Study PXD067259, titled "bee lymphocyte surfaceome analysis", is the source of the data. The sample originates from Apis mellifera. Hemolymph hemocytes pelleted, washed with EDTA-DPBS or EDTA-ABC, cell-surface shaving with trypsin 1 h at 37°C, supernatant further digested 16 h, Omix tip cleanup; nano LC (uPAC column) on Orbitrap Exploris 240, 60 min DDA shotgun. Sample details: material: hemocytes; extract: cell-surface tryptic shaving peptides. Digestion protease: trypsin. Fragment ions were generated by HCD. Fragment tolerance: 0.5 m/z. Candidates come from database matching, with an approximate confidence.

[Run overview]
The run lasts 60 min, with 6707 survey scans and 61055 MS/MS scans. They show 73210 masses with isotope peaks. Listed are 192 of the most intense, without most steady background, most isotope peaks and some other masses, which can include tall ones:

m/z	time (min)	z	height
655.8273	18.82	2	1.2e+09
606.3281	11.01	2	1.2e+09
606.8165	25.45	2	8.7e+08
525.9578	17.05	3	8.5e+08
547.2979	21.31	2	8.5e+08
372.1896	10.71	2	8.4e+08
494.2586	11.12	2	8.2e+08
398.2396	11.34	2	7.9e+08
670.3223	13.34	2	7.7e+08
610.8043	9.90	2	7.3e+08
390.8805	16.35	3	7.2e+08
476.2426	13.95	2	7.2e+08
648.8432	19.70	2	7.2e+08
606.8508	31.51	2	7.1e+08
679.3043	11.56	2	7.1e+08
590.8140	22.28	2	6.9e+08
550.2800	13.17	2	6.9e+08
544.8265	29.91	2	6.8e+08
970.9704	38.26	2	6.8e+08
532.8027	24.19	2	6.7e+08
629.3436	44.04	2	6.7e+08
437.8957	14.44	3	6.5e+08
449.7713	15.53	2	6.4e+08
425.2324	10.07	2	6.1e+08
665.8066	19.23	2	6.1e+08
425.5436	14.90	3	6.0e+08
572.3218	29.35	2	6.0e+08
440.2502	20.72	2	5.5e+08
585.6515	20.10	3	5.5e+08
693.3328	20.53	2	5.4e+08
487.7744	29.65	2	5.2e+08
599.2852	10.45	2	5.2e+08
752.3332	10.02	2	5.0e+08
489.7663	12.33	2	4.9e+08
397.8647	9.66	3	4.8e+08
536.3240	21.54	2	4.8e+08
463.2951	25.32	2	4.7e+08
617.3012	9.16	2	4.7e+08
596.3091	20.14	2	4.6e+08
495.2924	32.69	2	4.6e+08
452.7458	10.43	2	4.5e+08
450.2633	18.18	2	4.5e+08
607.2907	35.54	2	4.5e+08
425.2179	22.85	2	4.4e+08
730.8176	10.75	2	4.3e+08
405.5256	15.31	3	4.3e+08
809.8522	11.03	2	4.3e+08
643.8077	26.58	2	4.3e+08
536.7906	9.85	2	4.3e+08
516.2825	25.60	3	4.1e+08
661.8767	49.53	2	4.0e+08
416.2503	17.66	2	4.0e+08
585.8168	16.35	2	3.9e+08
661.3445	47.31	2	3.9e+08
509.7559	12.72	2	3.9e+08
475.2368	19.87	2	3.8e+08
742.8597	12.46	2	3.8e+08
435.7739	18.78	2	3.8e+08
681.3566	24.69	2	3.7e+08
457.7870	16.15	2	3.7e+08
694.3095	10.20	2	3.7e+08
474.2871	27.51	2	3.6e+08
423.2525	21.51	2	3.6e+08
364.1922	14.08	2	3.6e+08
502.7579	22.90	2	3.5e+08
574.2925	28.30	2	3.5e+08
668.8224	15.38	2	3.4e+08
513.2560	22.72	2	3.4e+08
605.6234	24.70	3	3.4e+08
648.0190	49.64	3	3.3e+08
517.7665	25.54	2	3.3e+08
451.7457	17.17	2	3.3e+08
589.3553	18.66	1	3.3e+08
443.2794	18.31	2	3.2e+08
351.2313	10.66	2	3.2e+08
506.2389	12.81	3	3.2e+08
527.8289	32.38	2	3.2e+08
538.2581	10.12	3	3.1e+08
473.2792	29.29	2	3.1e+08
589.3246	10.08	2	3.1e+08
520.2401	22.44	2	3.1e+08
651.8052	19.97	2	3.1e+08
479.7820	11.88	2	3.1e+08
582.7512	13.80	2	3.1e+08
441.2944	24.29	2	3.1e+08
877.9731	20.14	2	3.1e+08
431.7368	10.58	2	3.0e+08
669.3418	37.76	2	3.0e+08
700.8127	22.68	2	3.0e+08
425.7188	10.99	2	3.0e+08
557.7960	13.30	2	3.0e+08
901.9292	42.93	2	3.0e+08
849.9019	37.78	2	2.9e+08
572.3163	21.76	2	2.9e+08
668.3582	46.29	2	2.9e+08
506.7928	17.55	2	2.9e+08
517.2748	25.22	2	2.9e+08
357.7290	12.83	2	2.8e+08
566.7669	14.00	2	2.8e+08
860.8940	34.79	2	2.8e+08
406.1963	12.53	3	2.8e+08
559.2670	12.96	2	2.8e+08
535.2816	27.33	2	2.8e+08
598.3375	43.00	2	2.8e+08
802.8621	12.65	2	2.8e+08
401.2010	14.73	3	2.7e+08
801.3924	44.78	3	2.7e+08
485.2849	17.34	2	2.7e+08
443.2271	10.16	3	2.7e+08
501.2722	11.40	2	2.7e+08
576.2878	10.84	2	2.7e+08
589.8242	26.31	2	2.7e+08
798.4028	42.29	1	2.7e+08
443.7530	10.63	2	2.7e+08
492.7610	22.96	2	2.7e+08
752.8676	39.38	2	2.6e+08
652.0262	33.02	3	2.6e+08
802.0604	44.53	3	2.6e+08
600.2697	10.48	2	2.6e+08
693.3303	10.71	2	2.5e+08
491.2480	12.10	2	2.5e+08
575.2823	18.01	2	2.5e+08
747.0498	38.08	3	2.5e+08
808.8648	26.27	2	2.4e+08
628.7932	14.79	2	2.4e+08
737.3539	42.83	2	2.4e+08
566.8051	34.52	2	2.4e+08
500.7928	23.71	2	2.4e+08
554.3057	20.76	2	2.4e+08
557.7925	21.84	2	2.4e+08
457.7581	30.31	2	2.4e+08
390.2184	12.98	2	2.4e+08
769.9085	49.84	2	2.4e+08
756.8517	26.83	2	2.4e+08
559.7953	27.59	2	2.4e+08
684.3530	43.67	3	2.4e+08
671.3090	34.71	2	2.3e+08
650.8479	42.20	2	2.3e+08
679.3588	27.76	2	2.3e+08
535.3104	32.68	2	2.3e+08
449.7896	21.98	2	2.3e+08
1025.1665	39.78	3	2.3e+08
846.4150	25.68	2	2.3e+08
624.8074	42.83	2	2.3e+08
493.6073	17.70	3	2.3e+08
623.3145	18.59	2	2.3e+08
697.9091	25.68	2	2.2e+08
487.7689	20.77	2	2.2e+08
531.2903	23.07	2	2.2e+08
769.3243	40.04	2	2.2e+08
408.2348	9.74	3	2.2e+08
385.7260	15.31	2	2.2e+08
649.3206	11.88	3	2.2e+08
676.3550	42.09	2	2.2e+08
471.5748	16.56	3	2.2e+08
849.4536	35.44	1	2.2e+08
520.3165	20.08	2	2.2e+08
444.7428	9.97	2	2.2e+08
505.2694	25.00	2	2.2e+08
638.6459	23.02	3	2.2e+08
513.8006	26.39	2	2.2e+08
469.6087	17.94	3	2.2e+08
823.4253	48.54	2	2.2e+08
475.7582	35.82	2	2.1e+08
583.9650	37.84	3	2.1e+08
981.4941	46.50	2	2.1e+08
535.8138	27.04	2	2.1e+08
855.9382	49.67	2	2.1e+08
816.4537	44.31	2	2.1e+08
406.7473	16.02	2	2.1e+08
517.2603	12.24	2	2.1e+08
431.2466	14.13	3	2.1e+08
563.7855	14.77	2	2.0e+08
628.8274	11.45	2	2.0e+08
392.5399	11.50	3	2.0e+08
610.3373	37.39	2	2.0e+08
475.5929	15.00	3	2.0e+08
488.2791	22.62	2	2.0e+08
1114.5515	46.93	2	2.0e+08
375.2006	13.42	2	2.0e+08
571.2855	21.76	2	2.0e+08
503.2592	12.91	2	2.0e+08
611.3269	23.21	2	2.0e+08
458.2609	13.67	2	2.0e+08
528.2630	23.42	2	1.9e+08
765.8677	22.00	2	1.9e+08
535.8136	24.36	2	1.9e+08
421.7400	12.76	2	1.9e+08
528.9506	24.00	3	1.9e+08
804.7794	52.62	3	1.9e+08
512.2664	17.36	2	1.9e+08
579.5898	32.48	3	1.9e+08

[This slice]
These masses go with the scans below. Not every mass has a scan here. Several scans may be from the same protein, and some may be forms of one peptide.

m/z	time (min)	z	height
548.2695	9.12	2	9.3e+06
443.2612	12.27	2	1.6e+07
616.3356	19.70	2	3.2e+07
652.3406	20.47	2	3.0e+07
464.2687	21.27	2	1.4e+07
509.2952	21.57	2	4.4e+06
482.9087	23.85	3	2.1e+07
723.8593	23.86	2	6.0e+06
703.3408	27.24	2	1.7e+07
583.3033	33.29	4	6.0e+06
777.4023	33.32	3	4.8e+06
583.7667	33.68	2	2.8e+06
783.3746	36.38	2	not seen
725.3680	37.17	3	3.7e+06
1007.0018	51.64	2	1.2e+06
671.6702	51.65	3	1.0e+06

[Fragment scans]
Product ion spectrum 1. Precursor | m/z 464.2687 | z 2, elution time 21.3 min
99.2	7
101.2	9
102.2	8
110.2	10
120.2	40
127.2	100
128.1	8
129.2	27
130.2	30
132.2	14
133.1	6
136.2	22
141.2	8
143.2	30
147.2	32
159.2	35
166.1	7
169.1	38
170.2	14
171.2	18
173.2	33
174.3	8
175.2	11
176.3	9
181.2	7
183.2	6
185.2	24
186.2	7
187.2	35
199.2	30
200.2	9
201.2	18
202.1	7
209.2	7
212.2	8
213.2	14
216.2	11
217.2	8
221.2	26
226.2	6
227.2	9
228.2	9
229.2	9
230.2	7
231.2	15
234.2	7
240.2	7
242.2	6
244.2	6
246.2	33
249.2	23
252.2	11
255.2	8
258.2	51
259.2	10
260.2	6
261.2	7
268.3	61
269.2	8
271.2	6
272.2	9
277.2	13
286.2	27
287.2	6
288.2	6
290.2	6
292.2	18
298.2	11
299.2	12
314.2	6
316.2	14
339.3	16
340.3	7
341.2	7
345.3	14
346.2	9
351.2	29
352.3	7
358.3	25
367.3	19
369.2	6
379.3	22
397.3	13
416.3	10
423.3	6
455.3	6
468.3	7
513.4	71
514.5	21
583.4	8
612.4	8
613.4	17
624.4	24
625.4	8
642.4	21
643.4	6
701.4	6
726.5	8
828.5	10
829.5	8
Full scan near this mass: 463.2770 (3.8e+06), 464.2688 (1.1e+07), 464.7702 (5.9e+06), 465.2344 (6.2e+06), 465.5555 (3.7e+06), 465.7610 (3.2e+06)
Ranked matches: {"VWEPAVVK": "99%"}
Protein: T-complex protein 1 subunit eta (550694, A0A7M7H096)
Matched peaks: y5 513.4; b2-H2O 268.3; a2 258.2; imm(W) 159.2; y2 246.2; y1 147.2; y1-H2O 129.2; b2 286.2; y6-H2O 624.4; y6 642.4; y5 M+1 514.5; y3 345.3; b3-H2O 397.3; y4 416.3; y7 828.5; y2-H2O 228.2; b5 583.4; y6 M+1 643.4; parent-H2O++ 455.3

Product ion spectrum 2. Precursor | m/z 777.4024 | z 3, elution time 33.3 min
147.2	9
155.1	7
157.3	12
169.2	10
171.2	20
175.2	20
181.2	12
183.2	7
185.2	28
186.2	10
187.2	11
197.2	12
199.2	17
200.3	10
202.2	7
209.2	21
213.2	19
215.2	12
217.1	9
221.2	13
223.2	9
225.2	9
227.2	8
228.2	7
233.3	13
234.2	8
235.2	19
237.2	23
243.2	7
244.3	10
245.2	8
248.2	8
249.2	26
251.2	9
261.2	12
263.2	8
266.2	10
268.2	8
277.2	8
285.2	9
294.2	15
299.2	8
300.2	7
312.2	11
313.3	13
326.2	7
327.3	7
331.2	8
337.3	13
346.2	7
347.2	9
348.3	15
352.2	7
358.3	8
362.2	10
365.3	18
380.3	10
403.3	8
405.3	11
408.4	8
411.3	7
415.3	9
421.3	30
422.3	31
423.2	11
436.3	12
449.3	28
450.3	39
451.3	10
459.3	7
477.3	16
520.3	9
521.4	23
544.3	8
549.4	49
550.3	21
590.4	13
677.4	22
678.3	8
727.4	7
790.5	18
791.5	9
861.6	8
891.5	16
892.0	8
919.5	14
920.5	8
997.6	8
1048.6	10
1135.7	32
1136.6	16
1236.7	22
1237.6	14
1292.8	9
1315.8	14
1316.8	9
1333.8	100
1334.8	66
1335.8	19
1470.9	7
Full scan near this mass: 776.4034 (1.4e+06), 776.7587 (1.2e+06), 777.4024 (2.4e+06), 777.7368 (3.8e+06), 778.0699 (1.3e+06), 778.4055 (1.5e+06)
Ranked matches: {"LAQHVPTLHPTSEELSIGNMR": "99%"}
Protein: small monomeric GTPase (409613, A0A7M7GQI6)
Matched peaks: y12 1333.8; y12 M+1 1334.8; b5 549.4; b4 450.3; y10 1135.7; b2 185.2; a5 521.4; y6 677.4; y11 1236.7; b5 M+1 550.3; y1 175.2; y7 790.5; y16++ 891.5; y10 M+1 1136.6; y4 477.3; y8 919.5; y11 M+1 1237.6; b3 313.3; y5 590.4; b4 M+1 451.3; y9 1048.6; y7 M+1 791.5; a3 285.2; y3-NH3 403.3; y8 M+1 920.5; y6 M+1 678.3; b9 997.6; y13 1470.9; y4-H2O 459.3

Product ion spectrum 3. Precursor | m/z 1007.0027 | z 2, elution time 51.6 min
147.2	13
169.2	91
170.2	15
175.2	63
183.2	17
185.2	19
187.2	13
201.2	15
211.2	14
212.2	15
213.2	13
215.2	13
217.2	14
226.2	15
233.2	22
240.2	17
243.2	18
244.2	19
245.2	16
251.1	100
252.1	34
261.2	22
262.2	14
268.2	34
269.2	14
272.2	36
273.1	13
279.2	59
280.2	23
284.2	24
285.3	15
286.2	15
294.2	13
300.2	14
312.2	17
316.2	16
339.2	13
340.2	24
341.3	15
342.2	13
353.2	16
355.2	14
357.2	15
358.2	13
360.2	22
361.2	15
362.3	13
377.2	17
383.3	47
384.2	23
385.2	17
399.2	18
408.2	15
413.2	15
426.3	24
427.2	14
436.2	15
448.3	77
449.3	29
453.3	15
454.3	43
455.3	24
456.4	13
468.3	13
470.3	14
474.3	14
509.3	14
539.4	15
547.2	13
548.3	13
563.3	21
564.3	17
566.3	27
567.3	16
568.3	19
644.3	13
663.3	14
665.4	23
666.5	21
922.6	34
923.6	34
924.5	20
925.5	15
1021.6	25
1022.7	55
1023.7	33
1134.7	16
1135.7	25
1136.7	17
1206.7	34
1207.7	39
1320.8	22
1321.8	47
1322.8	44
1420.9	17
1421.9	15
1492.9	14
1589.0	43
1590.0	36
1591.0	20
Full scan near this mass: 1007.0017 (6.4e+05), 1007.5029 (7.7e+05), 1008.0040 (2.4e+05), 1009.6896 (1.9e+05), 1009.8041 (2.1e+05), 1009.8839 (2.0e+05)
Ranked matches: {"DYFPAVDAIVFLVDASDR": "99%"}
Protein: small monomeric GTPase (409613, A0A7M7GQI6)
Matched peaks: a2 251.1; y4 448.3; y1 175.2; b2 279.2; y2-H2O 272.2; y8 922.6; y4 M+1 449.3; a5 566.3; y9 1021.6; b3 426.3; a6 665.4; y3-NH3 360.2; y12 1320.8; b2-H2O 261.2; y5 563.3; y3 377.2; y10 1134.7; b3-H2O 408.2

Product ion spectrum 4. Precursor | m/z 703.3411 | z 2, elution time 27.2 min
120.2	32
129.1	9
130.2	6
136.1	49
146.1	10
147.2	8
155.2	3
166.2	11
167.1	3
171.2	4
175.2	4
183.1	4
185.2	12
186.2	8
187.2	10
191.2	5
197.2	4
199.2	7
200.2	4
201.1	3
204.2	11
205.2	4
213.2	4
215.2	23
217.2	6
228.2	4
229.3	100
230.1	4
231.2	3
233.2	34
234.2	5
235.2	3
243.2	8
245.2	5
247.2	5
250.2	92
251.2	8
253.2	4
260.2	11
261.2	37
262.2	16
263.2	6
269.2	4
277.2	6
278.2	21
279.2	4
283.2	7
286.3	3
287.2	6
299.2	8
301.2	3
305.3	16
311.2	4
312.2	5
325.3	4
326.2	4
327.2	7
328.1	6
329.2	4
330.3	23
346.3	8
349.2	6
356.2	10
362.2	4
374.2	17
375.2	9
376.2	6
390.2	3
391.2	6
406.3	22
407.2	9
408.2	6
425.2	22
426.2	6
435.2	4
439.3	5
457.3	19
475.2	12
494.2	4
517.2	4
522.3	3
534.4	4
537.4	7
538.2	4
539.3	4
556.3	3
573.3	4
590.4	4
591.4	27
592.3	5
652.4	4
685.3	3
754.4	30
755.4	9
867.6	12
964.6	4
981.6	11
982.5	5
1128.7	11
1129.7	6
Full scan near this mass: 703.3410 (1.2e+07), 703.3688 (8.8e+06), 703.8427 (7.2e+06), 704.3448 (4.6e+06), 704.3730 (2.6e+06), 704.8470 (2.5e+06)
Ranked matches: {"NYFNLYGQTTGK": "99%"}
Protein: small monomeric GTPase (409613, A0A7M7GQI6)
Matched peaks: a2 250.2; imm(Y) 136.1; b2-NH3 261.2; imm(F) 120.2; y7 754.4; y6 591.4; b3 425.2; y4 406.3; b2 278.2; y3 305.3; y8 867.6; y9 981.6; y10 1128.7; b2-H2O 260.2; y2 204.2; y2-NH3 187.2; y1-H2O 129.1; y7 M+1 755.4; y1 147.2; y10 M+1 1129.7; b3 M+1 426.2; y6 M+1 592.3; y5 534.4; y6-H2O 573.3; b5 652.4; b4 539.3; y9-NH3 964.6; b4-NH3 522.3

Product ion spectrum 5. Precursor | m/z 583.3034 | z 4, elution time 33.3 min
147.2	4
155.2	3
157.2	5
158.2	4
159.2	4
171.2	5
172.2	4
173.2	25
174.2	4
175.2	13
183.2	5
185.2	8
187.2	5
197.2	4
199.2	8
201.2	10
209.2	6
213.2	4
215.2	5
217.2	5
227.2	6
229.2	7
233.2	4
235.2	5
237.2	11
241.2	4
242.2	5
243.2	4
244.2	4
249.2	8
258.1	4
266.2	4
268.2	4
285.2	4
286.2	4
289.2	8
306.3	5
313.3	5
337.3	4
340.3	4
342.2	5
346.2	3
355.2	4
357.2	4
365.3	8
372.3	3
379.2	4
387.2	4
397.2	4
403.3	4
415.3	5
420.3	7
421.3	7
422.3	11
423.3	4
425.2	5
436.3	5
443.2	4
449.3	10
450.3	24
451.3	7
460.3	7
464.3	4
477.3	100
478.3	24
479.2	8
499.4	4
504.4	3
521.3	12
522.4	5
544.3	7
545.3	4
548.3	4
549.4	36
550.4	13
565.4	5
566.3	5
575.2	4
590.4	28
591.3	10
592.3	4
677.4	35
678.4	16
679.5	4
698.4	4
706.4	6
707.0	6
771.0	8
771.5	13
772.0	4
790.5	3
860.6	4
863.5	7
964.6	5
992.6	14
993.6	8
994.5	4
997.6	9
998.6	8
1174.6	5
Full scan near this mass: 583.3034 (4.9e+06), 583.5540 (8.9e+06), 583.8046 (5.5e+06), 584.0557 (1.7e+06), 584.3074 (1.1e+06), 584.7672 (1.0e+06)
Same neutral mass as scan 2, in a different charge state and at about the same time. The peaks in common include that scan's b4, b5, b9, y1, y4, y5, y6 and y7.
Ranked matches: {"LAQHVPTLHPTSEELSIGNMR": "99%"}
Protein: small monomeric GTPase (409613, A0A7M7GQI6)
Matched peaks: y4 477.3; b5 549.4; y6 677.4; y5 590.4; y4 M+1 478.3; b4 450.3; y6 M+1 678.4; y1 175.2; b5 M+1 550.4; a5 521.3; y5 M+1 591.3; b9 997.6; b2 185.2; y2-NH3 289.2; b14++ 771.0; y3 420.3; b4 M+1 451.3; b13++ 706.4; y2 306.3; b3 313.3; b8 860.6; y7 790.5

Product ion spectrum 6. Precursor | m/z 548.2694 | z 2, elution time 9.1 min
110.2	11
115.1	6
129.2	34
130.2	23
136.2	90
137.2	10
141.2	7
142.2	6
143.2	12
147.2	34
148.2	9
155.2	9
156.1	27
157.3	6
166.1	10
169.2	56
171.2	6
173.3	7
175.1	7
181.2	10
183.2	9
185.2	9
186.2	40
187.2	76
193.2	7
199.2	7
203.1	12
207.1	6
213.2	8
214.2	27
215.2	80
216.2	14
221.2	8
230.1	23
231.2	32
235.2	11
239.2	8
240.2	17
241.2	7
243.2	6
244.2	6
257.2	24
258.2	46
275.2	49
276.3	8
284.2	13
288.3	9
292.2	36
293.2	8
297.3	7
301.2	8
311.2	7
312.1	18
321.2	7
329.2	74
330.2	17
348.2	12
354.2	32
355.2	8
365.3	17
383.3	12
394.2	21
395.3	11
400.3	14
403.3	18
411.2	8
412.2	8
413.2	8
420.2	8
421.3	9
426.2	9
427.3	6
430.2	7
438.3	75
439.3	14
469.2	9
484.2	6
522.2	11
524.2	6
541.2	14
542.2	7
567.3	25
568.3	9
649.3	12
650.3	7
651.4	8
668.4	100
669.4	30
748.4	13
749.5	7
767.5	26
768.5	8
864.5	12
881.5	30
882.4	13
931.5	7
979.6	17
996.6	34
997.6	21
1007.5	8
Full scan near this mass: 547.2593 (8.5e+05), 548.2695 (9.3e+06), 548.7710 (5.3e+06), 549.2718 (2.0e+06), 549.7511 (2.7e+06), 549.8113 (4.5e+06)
Ranked matches: {"VDNVTEYQK": "99%"}
Protein: T-complex protein 1 subunit eta (550694, A0A7M7H096)
Matched peaks: y5 668.4; imm(Y) 136.2; b2 215.2; a2 187.2; y3 438.3; b3 329.2; y2 275.2; y2-NH3 258.2; y1 147.2; y8 996.6; y1-H2O 129.2; y7 881.5; y5 M+1 669.4; y6 767.5; y4 567.3; y2-H2O 257.2; y8 M+1 997.6; b3-NH3 312.1; a4 400.3; y3 M+1 439.3; y7 M+1 882.4; y4++ 284.2; y7-NH3 864.5; y3-NH3 421.3; y4 M+1 568.3; y5-NH3 651.4; y6 M+1 768.5; b4-NH3 411.2; a3 301.2; y3-H2O 420.2; b3-H2O 311.2; b8-H2O 931.5

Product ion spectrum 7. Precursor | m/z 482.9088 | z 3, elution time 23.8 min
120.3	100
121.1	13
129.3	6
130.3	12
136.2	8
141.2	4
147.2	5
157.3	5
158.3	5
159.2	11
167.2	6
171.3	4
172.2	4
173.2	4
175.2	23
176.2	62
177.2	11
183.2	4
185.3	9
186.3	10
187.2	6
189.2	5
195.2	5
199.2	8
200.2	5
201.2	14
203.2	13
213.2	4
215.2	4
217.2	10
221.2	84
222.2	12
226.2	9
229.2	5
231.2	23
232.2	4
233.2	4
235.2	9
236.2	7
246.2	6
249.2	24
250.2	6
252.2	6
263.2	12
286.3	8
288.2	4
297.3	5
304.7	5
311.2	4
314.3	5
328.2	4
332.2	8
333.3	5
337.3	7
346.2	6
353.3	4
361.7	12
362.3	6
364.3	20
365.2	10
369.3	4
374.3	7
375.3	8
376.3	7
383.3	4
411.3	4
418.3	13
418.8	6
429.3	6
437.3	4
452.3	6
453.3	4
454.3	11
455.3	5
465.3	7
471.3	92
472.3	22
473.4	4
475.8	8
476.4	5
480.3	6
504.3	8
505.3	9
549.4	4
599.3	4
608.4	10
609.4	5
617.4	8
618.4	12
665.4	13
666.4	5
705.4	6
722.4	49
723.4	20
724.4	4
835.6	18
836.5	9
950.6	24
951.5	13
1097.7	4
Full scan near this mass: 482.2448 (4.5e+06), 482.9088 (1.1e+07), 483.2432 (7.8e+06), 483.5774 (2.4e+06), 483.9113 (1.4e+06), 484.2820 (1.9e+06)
Ranked matches: {"FTTFDLGGHPQAR": "99%"}
Protein: small monomeric GTPase (409613, A0A7M7GQI6)
Matched peaks: imm(F) 120.3; y4 471.3; a2 221.2; y7 722.4; b2 249.2; y9 950.6; y1 175.2; b2-H2O 231.2; y4 M+1 472.3; y7 M+1 723.4; y8 835.6; y6 665.4; y8++ 418.3; y9 M+1 951.5; y7++ 361.7; y4-NH3 454.3; y5 608.4; y8 M+1 836.5; y9++ 475.8; b3-H2O 332.2; y3 374.3; y2 246.2; y2-NH3 229.2; y6 M+1 666.4; y5 M+1 609.4; y10 1097.7; y10++ 549.4

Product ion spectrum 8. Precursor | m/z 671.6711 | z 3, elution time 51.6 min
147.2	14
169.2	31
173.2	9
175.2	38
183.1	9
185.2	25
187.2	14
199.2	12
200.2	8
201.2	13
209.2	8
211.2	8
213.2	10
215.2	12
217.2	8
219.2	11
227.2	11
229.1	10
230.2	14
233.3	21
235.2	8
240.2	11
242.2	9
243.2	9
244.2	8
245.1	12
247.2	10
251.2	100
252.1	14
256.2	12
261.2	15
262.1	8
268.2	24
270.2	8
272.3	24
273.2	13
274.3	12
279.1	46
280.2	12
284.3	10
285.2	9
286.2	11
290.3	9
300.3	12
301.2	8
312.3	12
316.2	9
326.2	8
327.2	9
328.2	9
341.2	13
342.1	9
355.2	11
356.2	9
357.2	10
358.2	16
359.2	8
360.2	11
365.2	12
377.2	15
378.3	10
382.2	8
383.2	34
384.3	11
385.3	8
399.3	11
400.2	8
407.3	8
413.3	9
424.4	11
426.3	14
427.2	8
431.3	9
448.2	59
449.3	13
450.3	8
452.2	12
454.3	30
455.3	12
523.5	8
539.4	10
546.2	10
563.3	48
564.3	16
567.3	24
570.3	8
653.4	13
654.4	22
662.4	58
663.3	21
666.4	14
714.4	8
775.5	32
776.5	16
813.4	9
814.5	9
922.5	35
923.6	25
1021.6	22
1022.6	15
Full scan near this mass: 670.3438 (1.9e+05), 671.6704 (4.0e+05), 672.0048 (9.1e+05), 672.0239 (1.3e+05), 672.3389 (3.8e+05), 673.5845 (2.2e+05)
The same neutral mass as scan 3, in a different charge state and at about the same time. The peaks in common include scan 3's b2, b3, y1, y3, y4, y5, y8 and y9.
Ranked matches: {"DYFPAVDAIVFLVDASDR": "99%"}
Protein: small monomeric GTPase (409613, A0A7M7GQI6)
Matched peaks: a2 251.2; y4 448.2; y6 662.4; y5 563.3; b2 279.1; y1 175.2; y8 922.5; y7 775.5; y8 M+1 923.6; y9 1021.6; y6 M+1 663.3; y7 M+1 776.5; y5 M+1 564.3; y9 M+1 1022.6; y3 377.2; b3 426.3; y4 M+1 449.3; y3-NH3 360.2; y2 290.3; y4-NH3 431.3

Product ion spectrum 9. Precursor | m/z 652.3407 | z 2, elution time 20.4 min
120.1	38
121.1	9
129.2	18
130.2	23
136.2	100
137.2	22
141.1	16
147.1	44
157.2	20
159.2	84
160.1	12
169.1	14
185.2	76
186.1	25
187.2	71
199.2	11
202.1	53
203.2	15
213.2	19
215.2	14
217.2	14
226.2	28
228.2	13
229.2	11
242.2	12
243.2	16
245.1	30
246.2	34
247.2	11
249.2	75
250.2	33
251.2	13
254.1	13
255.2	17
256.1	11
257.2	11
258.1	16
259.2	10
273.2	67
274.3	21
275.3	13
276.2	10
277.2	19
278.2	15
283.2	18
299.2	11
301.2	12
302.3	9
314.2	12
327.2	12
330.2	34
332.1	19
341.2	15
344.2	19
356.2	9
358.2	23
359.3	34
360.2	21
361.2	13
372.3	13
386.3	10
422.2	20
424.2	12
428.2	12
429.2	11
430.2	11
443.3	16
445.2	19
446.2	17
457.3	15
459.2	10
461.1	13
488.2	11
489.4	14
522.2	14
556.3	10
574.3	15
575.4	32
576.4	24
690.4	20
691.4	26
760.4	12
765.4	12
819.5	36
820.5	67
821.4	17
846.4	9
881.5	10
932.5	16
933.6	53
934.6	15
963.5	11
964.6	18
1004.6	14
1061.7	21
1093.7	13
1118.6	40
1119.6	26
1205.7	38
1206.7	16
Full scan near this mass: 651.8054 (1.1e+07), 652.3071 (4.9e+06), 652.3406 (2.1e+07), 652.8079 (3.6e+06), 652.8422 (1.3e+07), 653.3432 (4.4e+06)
Ranked matches: {"VSGGALEDSELVK": "99%"}
Protein: T-complex protein 1 subunit eta (550694, A0A7M7H096)
Matched peaks: a2 159.2; b2 187.2; a4 273.2; y1 147.1; y7 819.5; y3 359.3; y2 246.2; y5 575.4; b3-H2O 226.2; y1-NH3 130.2; y6 690.4; a5 344.2; b4-H2O 283.2; y8 932.5; b2-H2O 169.1; b5 372.3; b4 301.2

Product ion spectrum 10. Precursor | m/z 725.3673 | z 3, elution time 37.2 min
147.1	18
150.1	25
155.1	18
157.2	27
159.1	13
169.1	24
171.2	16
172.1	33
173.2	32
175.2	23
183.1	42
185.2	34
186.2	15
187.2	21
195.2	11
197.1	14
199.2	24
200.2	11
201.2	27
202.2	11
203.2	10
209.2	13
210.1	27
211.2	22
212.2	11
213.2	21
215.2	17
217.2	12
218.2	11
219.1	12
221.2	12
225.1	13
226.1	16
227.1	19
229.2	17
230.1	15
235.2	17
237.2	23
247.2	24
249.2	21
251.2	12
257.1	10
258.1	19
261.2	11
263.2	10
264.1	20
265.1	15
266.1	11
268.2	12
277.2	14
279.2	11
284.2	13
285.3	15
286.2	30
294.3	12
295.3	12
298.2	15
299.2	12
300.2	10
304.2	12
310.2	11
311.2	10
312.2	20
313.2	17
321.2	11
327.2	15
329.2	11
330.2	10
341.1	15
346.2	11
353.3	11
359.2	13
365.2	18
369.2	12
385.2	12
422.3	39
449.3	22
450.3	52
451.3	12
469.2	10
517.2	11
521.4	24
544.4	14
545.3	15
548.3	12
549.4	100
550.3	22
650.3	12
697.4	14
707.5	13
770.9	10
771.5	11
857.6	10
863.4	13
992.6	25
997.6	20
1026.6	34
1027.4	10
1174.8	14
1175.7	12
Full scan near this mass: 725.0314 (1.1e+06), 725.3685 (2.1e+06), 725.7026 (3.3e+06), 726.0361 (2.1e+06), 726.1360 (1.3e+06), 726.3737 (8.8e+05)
Relative to scan 5, this peptide measures about 156.10 Da lighter. The peaks in common include that scan's b2, b4, b5, b9 and b14++. Shifted by that mass: that scan's y2 to 150.1 (y1 here), y3 to 264.1 (y2 here), y4 to 321.2 (y3 here).
Ranked matches: {"LAQHVPTLHPTSEELSIGNM": "99%"}
Protein: small monomeric GTPase (409613, A0A7M7GQI6)
Matched peaks: b5 549.4; b4 450.3; b2 185.2; a2 157.2; y1 150.1; y5 or a5 521.4; y2-NH3 247.2; b5 M+1 550.3; b9 997.6; y2 264.1; a3 285.3; b4 M+1 451.3; y3-NH3 304.2; y3 321.2; b14++ 770.9

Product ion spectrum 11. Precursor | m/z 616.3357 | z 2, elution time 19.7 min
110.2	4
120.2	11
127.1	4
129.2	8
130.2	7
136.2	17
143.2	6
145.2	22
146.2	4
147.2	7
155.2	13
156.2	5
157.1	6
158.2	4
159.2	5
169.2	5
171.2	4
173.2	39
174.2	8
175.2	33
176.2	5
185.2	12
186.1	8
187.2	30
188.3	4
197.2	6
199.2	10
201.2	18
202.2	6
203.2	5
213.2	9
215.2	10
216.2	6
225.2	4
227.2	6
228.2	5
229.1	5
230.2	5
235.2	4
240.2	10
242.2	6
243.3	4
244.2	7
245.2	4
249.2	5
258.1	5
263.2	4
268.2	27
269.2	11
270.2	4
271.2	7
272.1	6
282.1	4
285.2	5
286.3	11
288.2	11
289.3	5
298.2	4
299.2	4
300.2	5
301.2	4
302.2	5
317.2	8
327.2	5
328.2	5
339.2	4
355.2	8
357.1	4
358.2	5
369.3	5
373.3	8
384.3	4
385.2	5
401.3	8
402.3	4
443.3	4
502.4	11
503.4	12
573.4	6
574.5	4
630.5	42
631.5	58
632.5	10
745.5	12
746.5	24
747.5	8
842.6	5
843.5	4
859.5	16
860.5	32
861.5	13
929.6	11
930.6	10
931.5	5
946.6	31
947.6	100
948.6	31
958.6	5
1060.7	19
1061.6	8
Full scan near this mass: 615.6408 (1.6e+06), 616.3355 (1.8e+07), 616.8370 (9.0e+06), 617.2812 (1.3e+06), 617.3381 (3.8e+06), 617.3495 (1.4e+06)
Ranked matches: {"ATISNDGATILR": "99%"}
Protein: T-complex protein 1 subunit eta (550694, A0A7M7H096)
Matched peaks: y6 630.5; b2 173.2; y1 175.2; y9 946.6; b3-H2O 268.2; a2 145.2; y8 859.5; b2-H2O 155.2; y7 745.5; y4 502.4; y9-NH3 929.6; b3 286.3; y2 288.2; b4 373.3; y3 401.3; b4-H2O 355.2; y2-NH3 271.2; y5 573.4; y8-NH3 842.6

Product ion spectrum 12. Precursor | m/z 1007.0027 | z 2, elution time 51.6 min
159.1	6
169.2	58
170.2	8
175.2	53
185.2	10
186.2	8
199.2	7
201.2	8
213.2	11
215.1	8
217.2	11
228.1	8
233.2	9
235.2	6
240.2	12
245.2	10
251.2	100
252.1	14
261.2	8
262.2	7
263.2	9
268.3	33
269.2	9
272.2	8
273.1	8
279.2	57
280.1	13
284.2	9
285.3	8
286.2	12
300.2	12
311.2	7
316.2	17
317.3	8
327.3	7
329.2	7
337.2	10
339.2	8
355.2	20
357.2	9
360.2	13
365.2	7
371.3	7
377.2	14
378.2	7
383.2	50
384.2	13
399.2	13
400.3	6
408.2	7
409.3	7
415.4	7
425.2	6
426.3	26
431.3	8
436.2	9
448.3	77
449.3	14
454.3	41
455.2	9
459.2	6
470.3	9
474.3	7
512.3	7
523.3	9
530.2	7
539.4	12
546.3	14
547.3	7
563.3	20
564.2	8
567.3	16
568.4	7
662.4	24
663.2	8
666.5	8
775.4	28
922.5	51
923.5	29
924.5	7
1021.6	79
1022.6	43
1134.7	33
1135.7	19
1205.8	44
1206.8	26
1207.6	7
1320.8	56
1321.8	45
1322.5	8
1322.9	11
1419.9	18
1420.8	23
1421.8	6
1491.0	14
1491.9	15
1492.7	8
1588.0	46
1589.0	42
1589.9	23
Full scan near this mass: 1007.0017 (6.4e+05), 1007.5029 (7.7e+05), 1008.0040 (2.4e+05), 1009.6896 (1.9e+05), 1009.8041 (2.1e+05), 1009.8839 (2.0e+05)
The same precursor as scan 3 and at about the same time. Shared peaks include scan 3's y1, y3, y4, y5, y8, y9, y10 and y12.
Ranked matches: {"DYFPAVDAIVFLVDASDR": "99%"}
Protein: small monomeric GTPase (409613, A0A7M7GQI6)
Matched peaks: a2 251.2; y9 1021.6; y4 448.3; b2 279.2; y12 1320.8; y1 175.2; y8 922.5; y15 1588.0; y12 M+1 1321.8; y11 1205.8; y9 M+1 1022.6; y15 M+1 1589.0; y10 1134.7; y8 M+1 923.5; y7 775.4; y11 M+1 1206.8; b3 426.3; y6 662.4; y5 563.3; y10 M+1 1135.7; y13 1419.9; y14 M+1 1491.9; y14 1491.0; y5-NH3 546.3; y4 M+1 449.3; y3 377.2; y3-NH3 360.2; b4 523.3; y4-NH3 431.3; y2-H2O 272.2; y5 M+1 564.2; b2-H2O 261.2; y6 M+1 663.2; b3-H2O 408.2; y5-NH3 M+1 547.3

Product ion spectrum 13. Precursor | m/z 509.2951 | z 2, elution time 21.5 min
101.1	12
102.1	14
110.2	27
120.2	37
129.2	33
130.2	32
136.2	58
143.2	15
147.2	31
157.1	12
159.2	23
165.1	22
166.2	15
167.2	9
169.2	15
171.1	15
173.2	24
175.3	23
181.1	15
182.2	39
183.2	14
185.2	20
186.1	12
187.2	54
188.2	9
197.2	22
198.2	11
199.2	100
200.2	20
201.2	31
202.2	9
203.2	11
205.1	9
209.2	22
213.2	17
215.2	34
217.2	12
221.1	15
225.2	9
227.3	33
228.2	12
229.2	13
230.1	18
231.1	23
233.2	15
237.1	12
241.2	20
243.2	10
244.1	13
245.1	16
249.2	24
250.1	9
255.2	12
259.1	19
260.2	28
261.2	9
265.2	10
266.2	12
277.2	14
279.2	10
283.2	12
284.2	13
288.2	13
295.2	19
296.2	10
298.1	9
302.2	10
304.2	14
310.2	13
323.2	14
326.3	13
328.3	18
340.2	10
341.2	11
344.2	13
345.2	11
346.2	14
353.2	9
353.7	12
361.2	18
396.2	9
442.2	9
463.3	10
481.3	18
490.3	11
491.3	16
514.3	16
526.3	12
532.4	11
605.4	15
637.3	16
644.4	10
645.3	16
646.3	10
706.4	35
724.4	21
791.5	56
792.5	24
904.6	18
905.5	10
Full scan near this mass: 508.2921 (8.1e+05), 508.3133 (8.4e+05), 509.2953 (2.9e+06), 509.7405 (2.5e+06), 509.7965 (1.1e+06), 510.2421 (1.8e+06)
Ranked matches: {"ILSVDETIK": "99%"}
Protein: T-complex protein 1 subunit eta (550694, A0A7M7H096)
Matched peaks: a2 199.2; y7 791.5; y1-H2O 129.2; b2 227.3; y1 147.2; y2 260.2; y7 M+1 792.5; b2-H2O 209.2; y8 904.6; y3 361.2; y5 605.4; y4 490.3; y8 M+1 905.5

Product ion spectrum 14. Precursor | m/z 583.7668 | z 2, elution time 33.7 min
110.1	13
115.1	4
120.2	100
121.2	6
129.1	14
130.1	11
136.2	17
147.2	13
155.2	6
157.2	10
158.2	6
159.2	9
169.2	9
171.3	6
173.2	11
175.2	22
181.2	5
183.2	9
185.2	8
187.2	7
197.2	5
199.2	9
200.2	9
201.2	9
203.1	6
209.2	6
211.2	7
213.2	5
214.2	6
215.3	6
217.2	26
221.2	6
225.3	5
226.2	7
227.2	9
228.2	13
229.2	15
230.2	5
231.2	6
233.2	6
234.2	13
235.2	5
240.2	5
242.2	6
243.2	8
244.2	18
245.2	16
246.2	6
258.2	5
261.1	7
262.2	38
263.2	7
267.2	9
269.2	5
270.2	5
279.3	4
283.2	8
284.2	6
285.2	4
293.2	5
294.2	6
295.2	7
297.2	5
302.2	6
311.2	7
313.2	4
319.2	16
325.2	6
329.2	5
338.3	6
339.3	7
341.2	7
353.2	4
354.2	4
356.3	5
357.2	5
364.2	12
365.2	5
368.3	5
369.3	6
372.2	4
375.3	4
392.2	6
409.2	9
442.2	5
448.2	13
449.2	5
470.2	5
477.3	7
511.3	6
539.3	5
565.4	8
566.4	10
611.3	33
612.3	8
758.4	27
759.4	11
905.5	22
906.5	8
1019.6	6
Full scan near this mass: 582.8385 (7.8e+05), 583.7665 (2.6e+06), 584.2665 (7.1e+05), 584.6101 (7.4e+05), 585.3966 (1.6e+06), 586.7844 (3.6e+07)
Ranked matches: {"FNFFYEGSR": "99%"}
Protein: T-complex protein 1 subunit eta (550694, A0A7M7H096)
Matched peaks: y2 or b2 262.2; y5 611.3; y6 758.4; y1 175.2; y7 905.5; b2-H2O or y2-H2O 244.2; imm(Y) 136.2; y3 319.2; y4 448.2; a2 234.2; y6 M+1 759.4; y1-H2O 157.2; b3 409.2; y5 M+1 612.3; y7 M+1 906.5; y3-NH3 302.2; b3-NH3 392.2; y8 1019.6; y4 M+1 449.2; b4-NH3 539.3

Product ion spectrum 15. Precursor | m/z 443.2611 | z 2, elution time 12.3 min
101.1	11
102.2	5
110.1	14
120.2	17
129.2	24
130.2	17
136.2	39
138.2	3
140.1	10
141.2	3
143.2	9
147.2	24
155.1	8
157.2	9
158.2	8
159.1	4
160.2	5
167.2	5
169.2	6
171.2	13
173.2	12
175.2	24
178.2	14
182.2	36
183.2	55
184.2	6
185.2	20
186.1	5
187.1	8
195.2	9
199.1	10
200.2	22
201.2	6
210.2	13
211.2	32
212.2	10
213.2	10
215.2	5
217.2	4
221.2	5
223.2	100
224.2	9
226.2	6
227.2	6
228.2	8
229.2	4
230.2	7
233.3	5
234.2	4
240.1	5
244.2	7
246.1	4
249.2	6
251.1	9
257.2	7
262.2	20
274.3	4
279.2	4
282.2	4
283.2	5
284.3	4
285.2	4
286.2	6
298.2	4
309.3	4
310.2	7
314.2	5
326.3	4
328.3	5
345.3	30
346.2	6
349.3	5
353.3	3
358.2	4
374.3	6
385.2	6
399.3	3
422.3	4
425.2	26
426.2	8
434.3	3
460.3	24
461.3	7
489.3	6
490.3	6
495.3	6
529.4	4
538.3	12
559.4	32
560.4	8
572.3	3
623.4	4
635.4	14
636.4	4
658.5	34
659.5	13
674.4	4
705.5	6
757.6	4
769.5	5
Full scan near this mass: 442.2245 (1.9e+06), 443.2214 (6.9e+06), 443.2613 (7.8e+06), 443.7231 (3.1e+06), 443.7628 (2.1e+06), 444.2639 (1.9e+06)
Ranked matches: {"QVVVDAVR": "99%"}
Protein: T-complex protein 1 subunit eta (550694, A0A7M7H096)
Matched peaks: y6 658.5; b2-NH3 211.2; y5 559.4; y3 345.3; y4 460.3; y1 175.2; a2 200.2; b2-H2O 210.2; y6 M+1 659.5; a1 101.1; y1-H2O 157.2; y5 M+1 560.4; b2 228.2; y2-NH3 257.2; b3-NH3 310.2; y4 M+1 461.3; y3-NH3 328.3; y7 757.6; b3-H2O 309.3; y2 274.3

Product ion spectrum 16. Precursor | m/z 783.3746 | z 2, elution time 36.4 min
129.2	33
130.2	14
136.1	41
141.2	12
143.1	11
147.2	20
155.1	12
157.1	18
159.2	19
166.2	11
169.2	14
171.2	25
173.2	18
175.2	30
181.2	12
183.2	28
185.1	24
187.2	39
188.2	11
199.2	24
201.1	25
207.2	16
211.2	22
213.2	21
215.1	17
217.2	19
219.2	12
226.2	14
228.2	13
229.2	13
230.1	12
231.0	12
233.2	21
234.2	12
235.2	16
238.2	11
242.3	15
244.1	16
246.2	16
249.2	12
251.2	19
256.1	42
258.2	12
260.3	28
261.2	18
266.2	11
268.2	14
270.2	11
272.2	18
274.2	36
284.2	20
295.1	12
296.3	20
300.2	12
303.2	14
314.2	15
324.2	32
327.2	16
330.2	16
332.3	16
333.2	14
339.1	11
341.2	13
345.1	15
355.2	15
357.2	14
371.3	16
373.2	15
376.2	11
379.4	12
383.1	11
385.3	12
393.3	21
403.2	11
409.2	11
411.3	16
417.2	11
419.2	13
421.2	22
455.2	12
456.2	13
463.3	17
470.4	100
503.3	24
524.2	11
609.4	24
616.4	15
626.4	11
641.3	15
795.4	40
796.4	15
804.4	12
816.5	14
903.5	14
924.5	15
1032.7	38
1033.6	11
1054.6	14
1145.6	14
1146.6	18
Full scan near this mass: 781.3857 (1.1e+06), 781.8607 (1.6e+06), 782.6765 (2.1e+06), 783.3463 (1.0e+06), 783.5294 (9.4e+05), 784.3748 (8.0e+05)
Ranked matches: {"[Acetyl]-SSGFISEAEIAEQR": "90%"}
Protein: Protein FAM192A (LOC726096, A0A7M7MV34)
Matched peaks: b3-H2O 256.1; y9 1032.7; b3 274.2; y1 175.2; b2-H2O 199.2; y4 503.3; b4 421.2; a4 393.3; b2 217.2; a3 246.2; y5 616.4; y2 303.2; y10 1145.6; y7 816.5; b4-H2O 403.2; y9 M+1 1033.6

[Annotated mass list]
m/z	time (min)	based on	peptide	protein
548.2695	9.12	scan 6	VDNVTEYQK	T-complex protein 1 subunit eta (A0A7M7H096)
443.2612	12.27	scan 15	QVVVDAVR	T-complex protein 1 subunit eta (A0A7M7H096)
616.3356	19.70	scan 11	ATISNDGATILR	T-complex protein 1 subunit eta (A0A7M7H096)
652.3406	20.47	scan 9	VSGGALEDSELVK	T-complex protein 1 subunit eta (A0A7M7H096)
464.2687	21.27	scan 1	VWEPAVVK	T-complex protein 1 subunit eta (A0A7M7H096)
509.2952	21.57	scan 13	ILSVDETIK	T-complex protein 1 subunit eta (A0A7M7H096)
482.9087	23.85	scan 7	FTTFDLGGHPQAR	small monomeric GTPase (A0A7M7GQI6)
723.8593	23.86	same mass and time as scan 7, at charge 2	FTTFDLGGHPQAR	small monomeric GTPase (A0A7M7GQI6)
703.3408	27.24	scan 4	NYFNLYGQTTGK	small monomeric GTPase (A0A7M7GQI6)
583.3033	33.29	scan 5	LAQHVPTLHPTSEELSIGNMR	small monomeric GTPase (A0A7M7GQI6)
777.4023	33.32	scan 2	LAQHVPTLHPTSEELSIGNMR	small monomeric GTPase (A0A7M7GQI6)
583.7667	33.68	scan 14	FNFFYEGSR	T-complex protein 1 subunit eta (A0A7M7H096)
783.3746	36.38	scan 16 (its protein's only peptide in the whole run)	[Acetyl]-SSGFISEAEIAEQR	Protein FAM192A (A0A7M7MV34) (rests on one peptide)
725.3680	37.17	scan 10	LAQHVPTLHPTSEELSIGNM	small monomeric GTPase (A0A7M7GQI6)
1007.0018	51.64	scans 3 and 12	DYFPAVDAIVFLVDASDR	small monomeric GTPase (A0A7M7GQI6)
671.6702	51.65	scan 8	DYFPAVDAIVFLVDASDR	small monomeric GTPase (A0A7M7GQI6)

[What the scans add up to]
- Scans 1, 6, 9, 11, 13, 14 and 15: 7 peptides of T-complex protein 1 subunit eta (550694, A0A7M7H096). These scans cover residues 29-36, 55-66, 199-211, 256-264, 357-365, 491-498 and 512-520 of its 542 residues.
- Scans 2, 3, 4, 5, 7, 8, 10 and 12: 5 peptides of small monomeric GTPase (409613, A0A7M7GQI6). These scans cover residues 45-78, 83-100 and 144-155 of its 193 residues.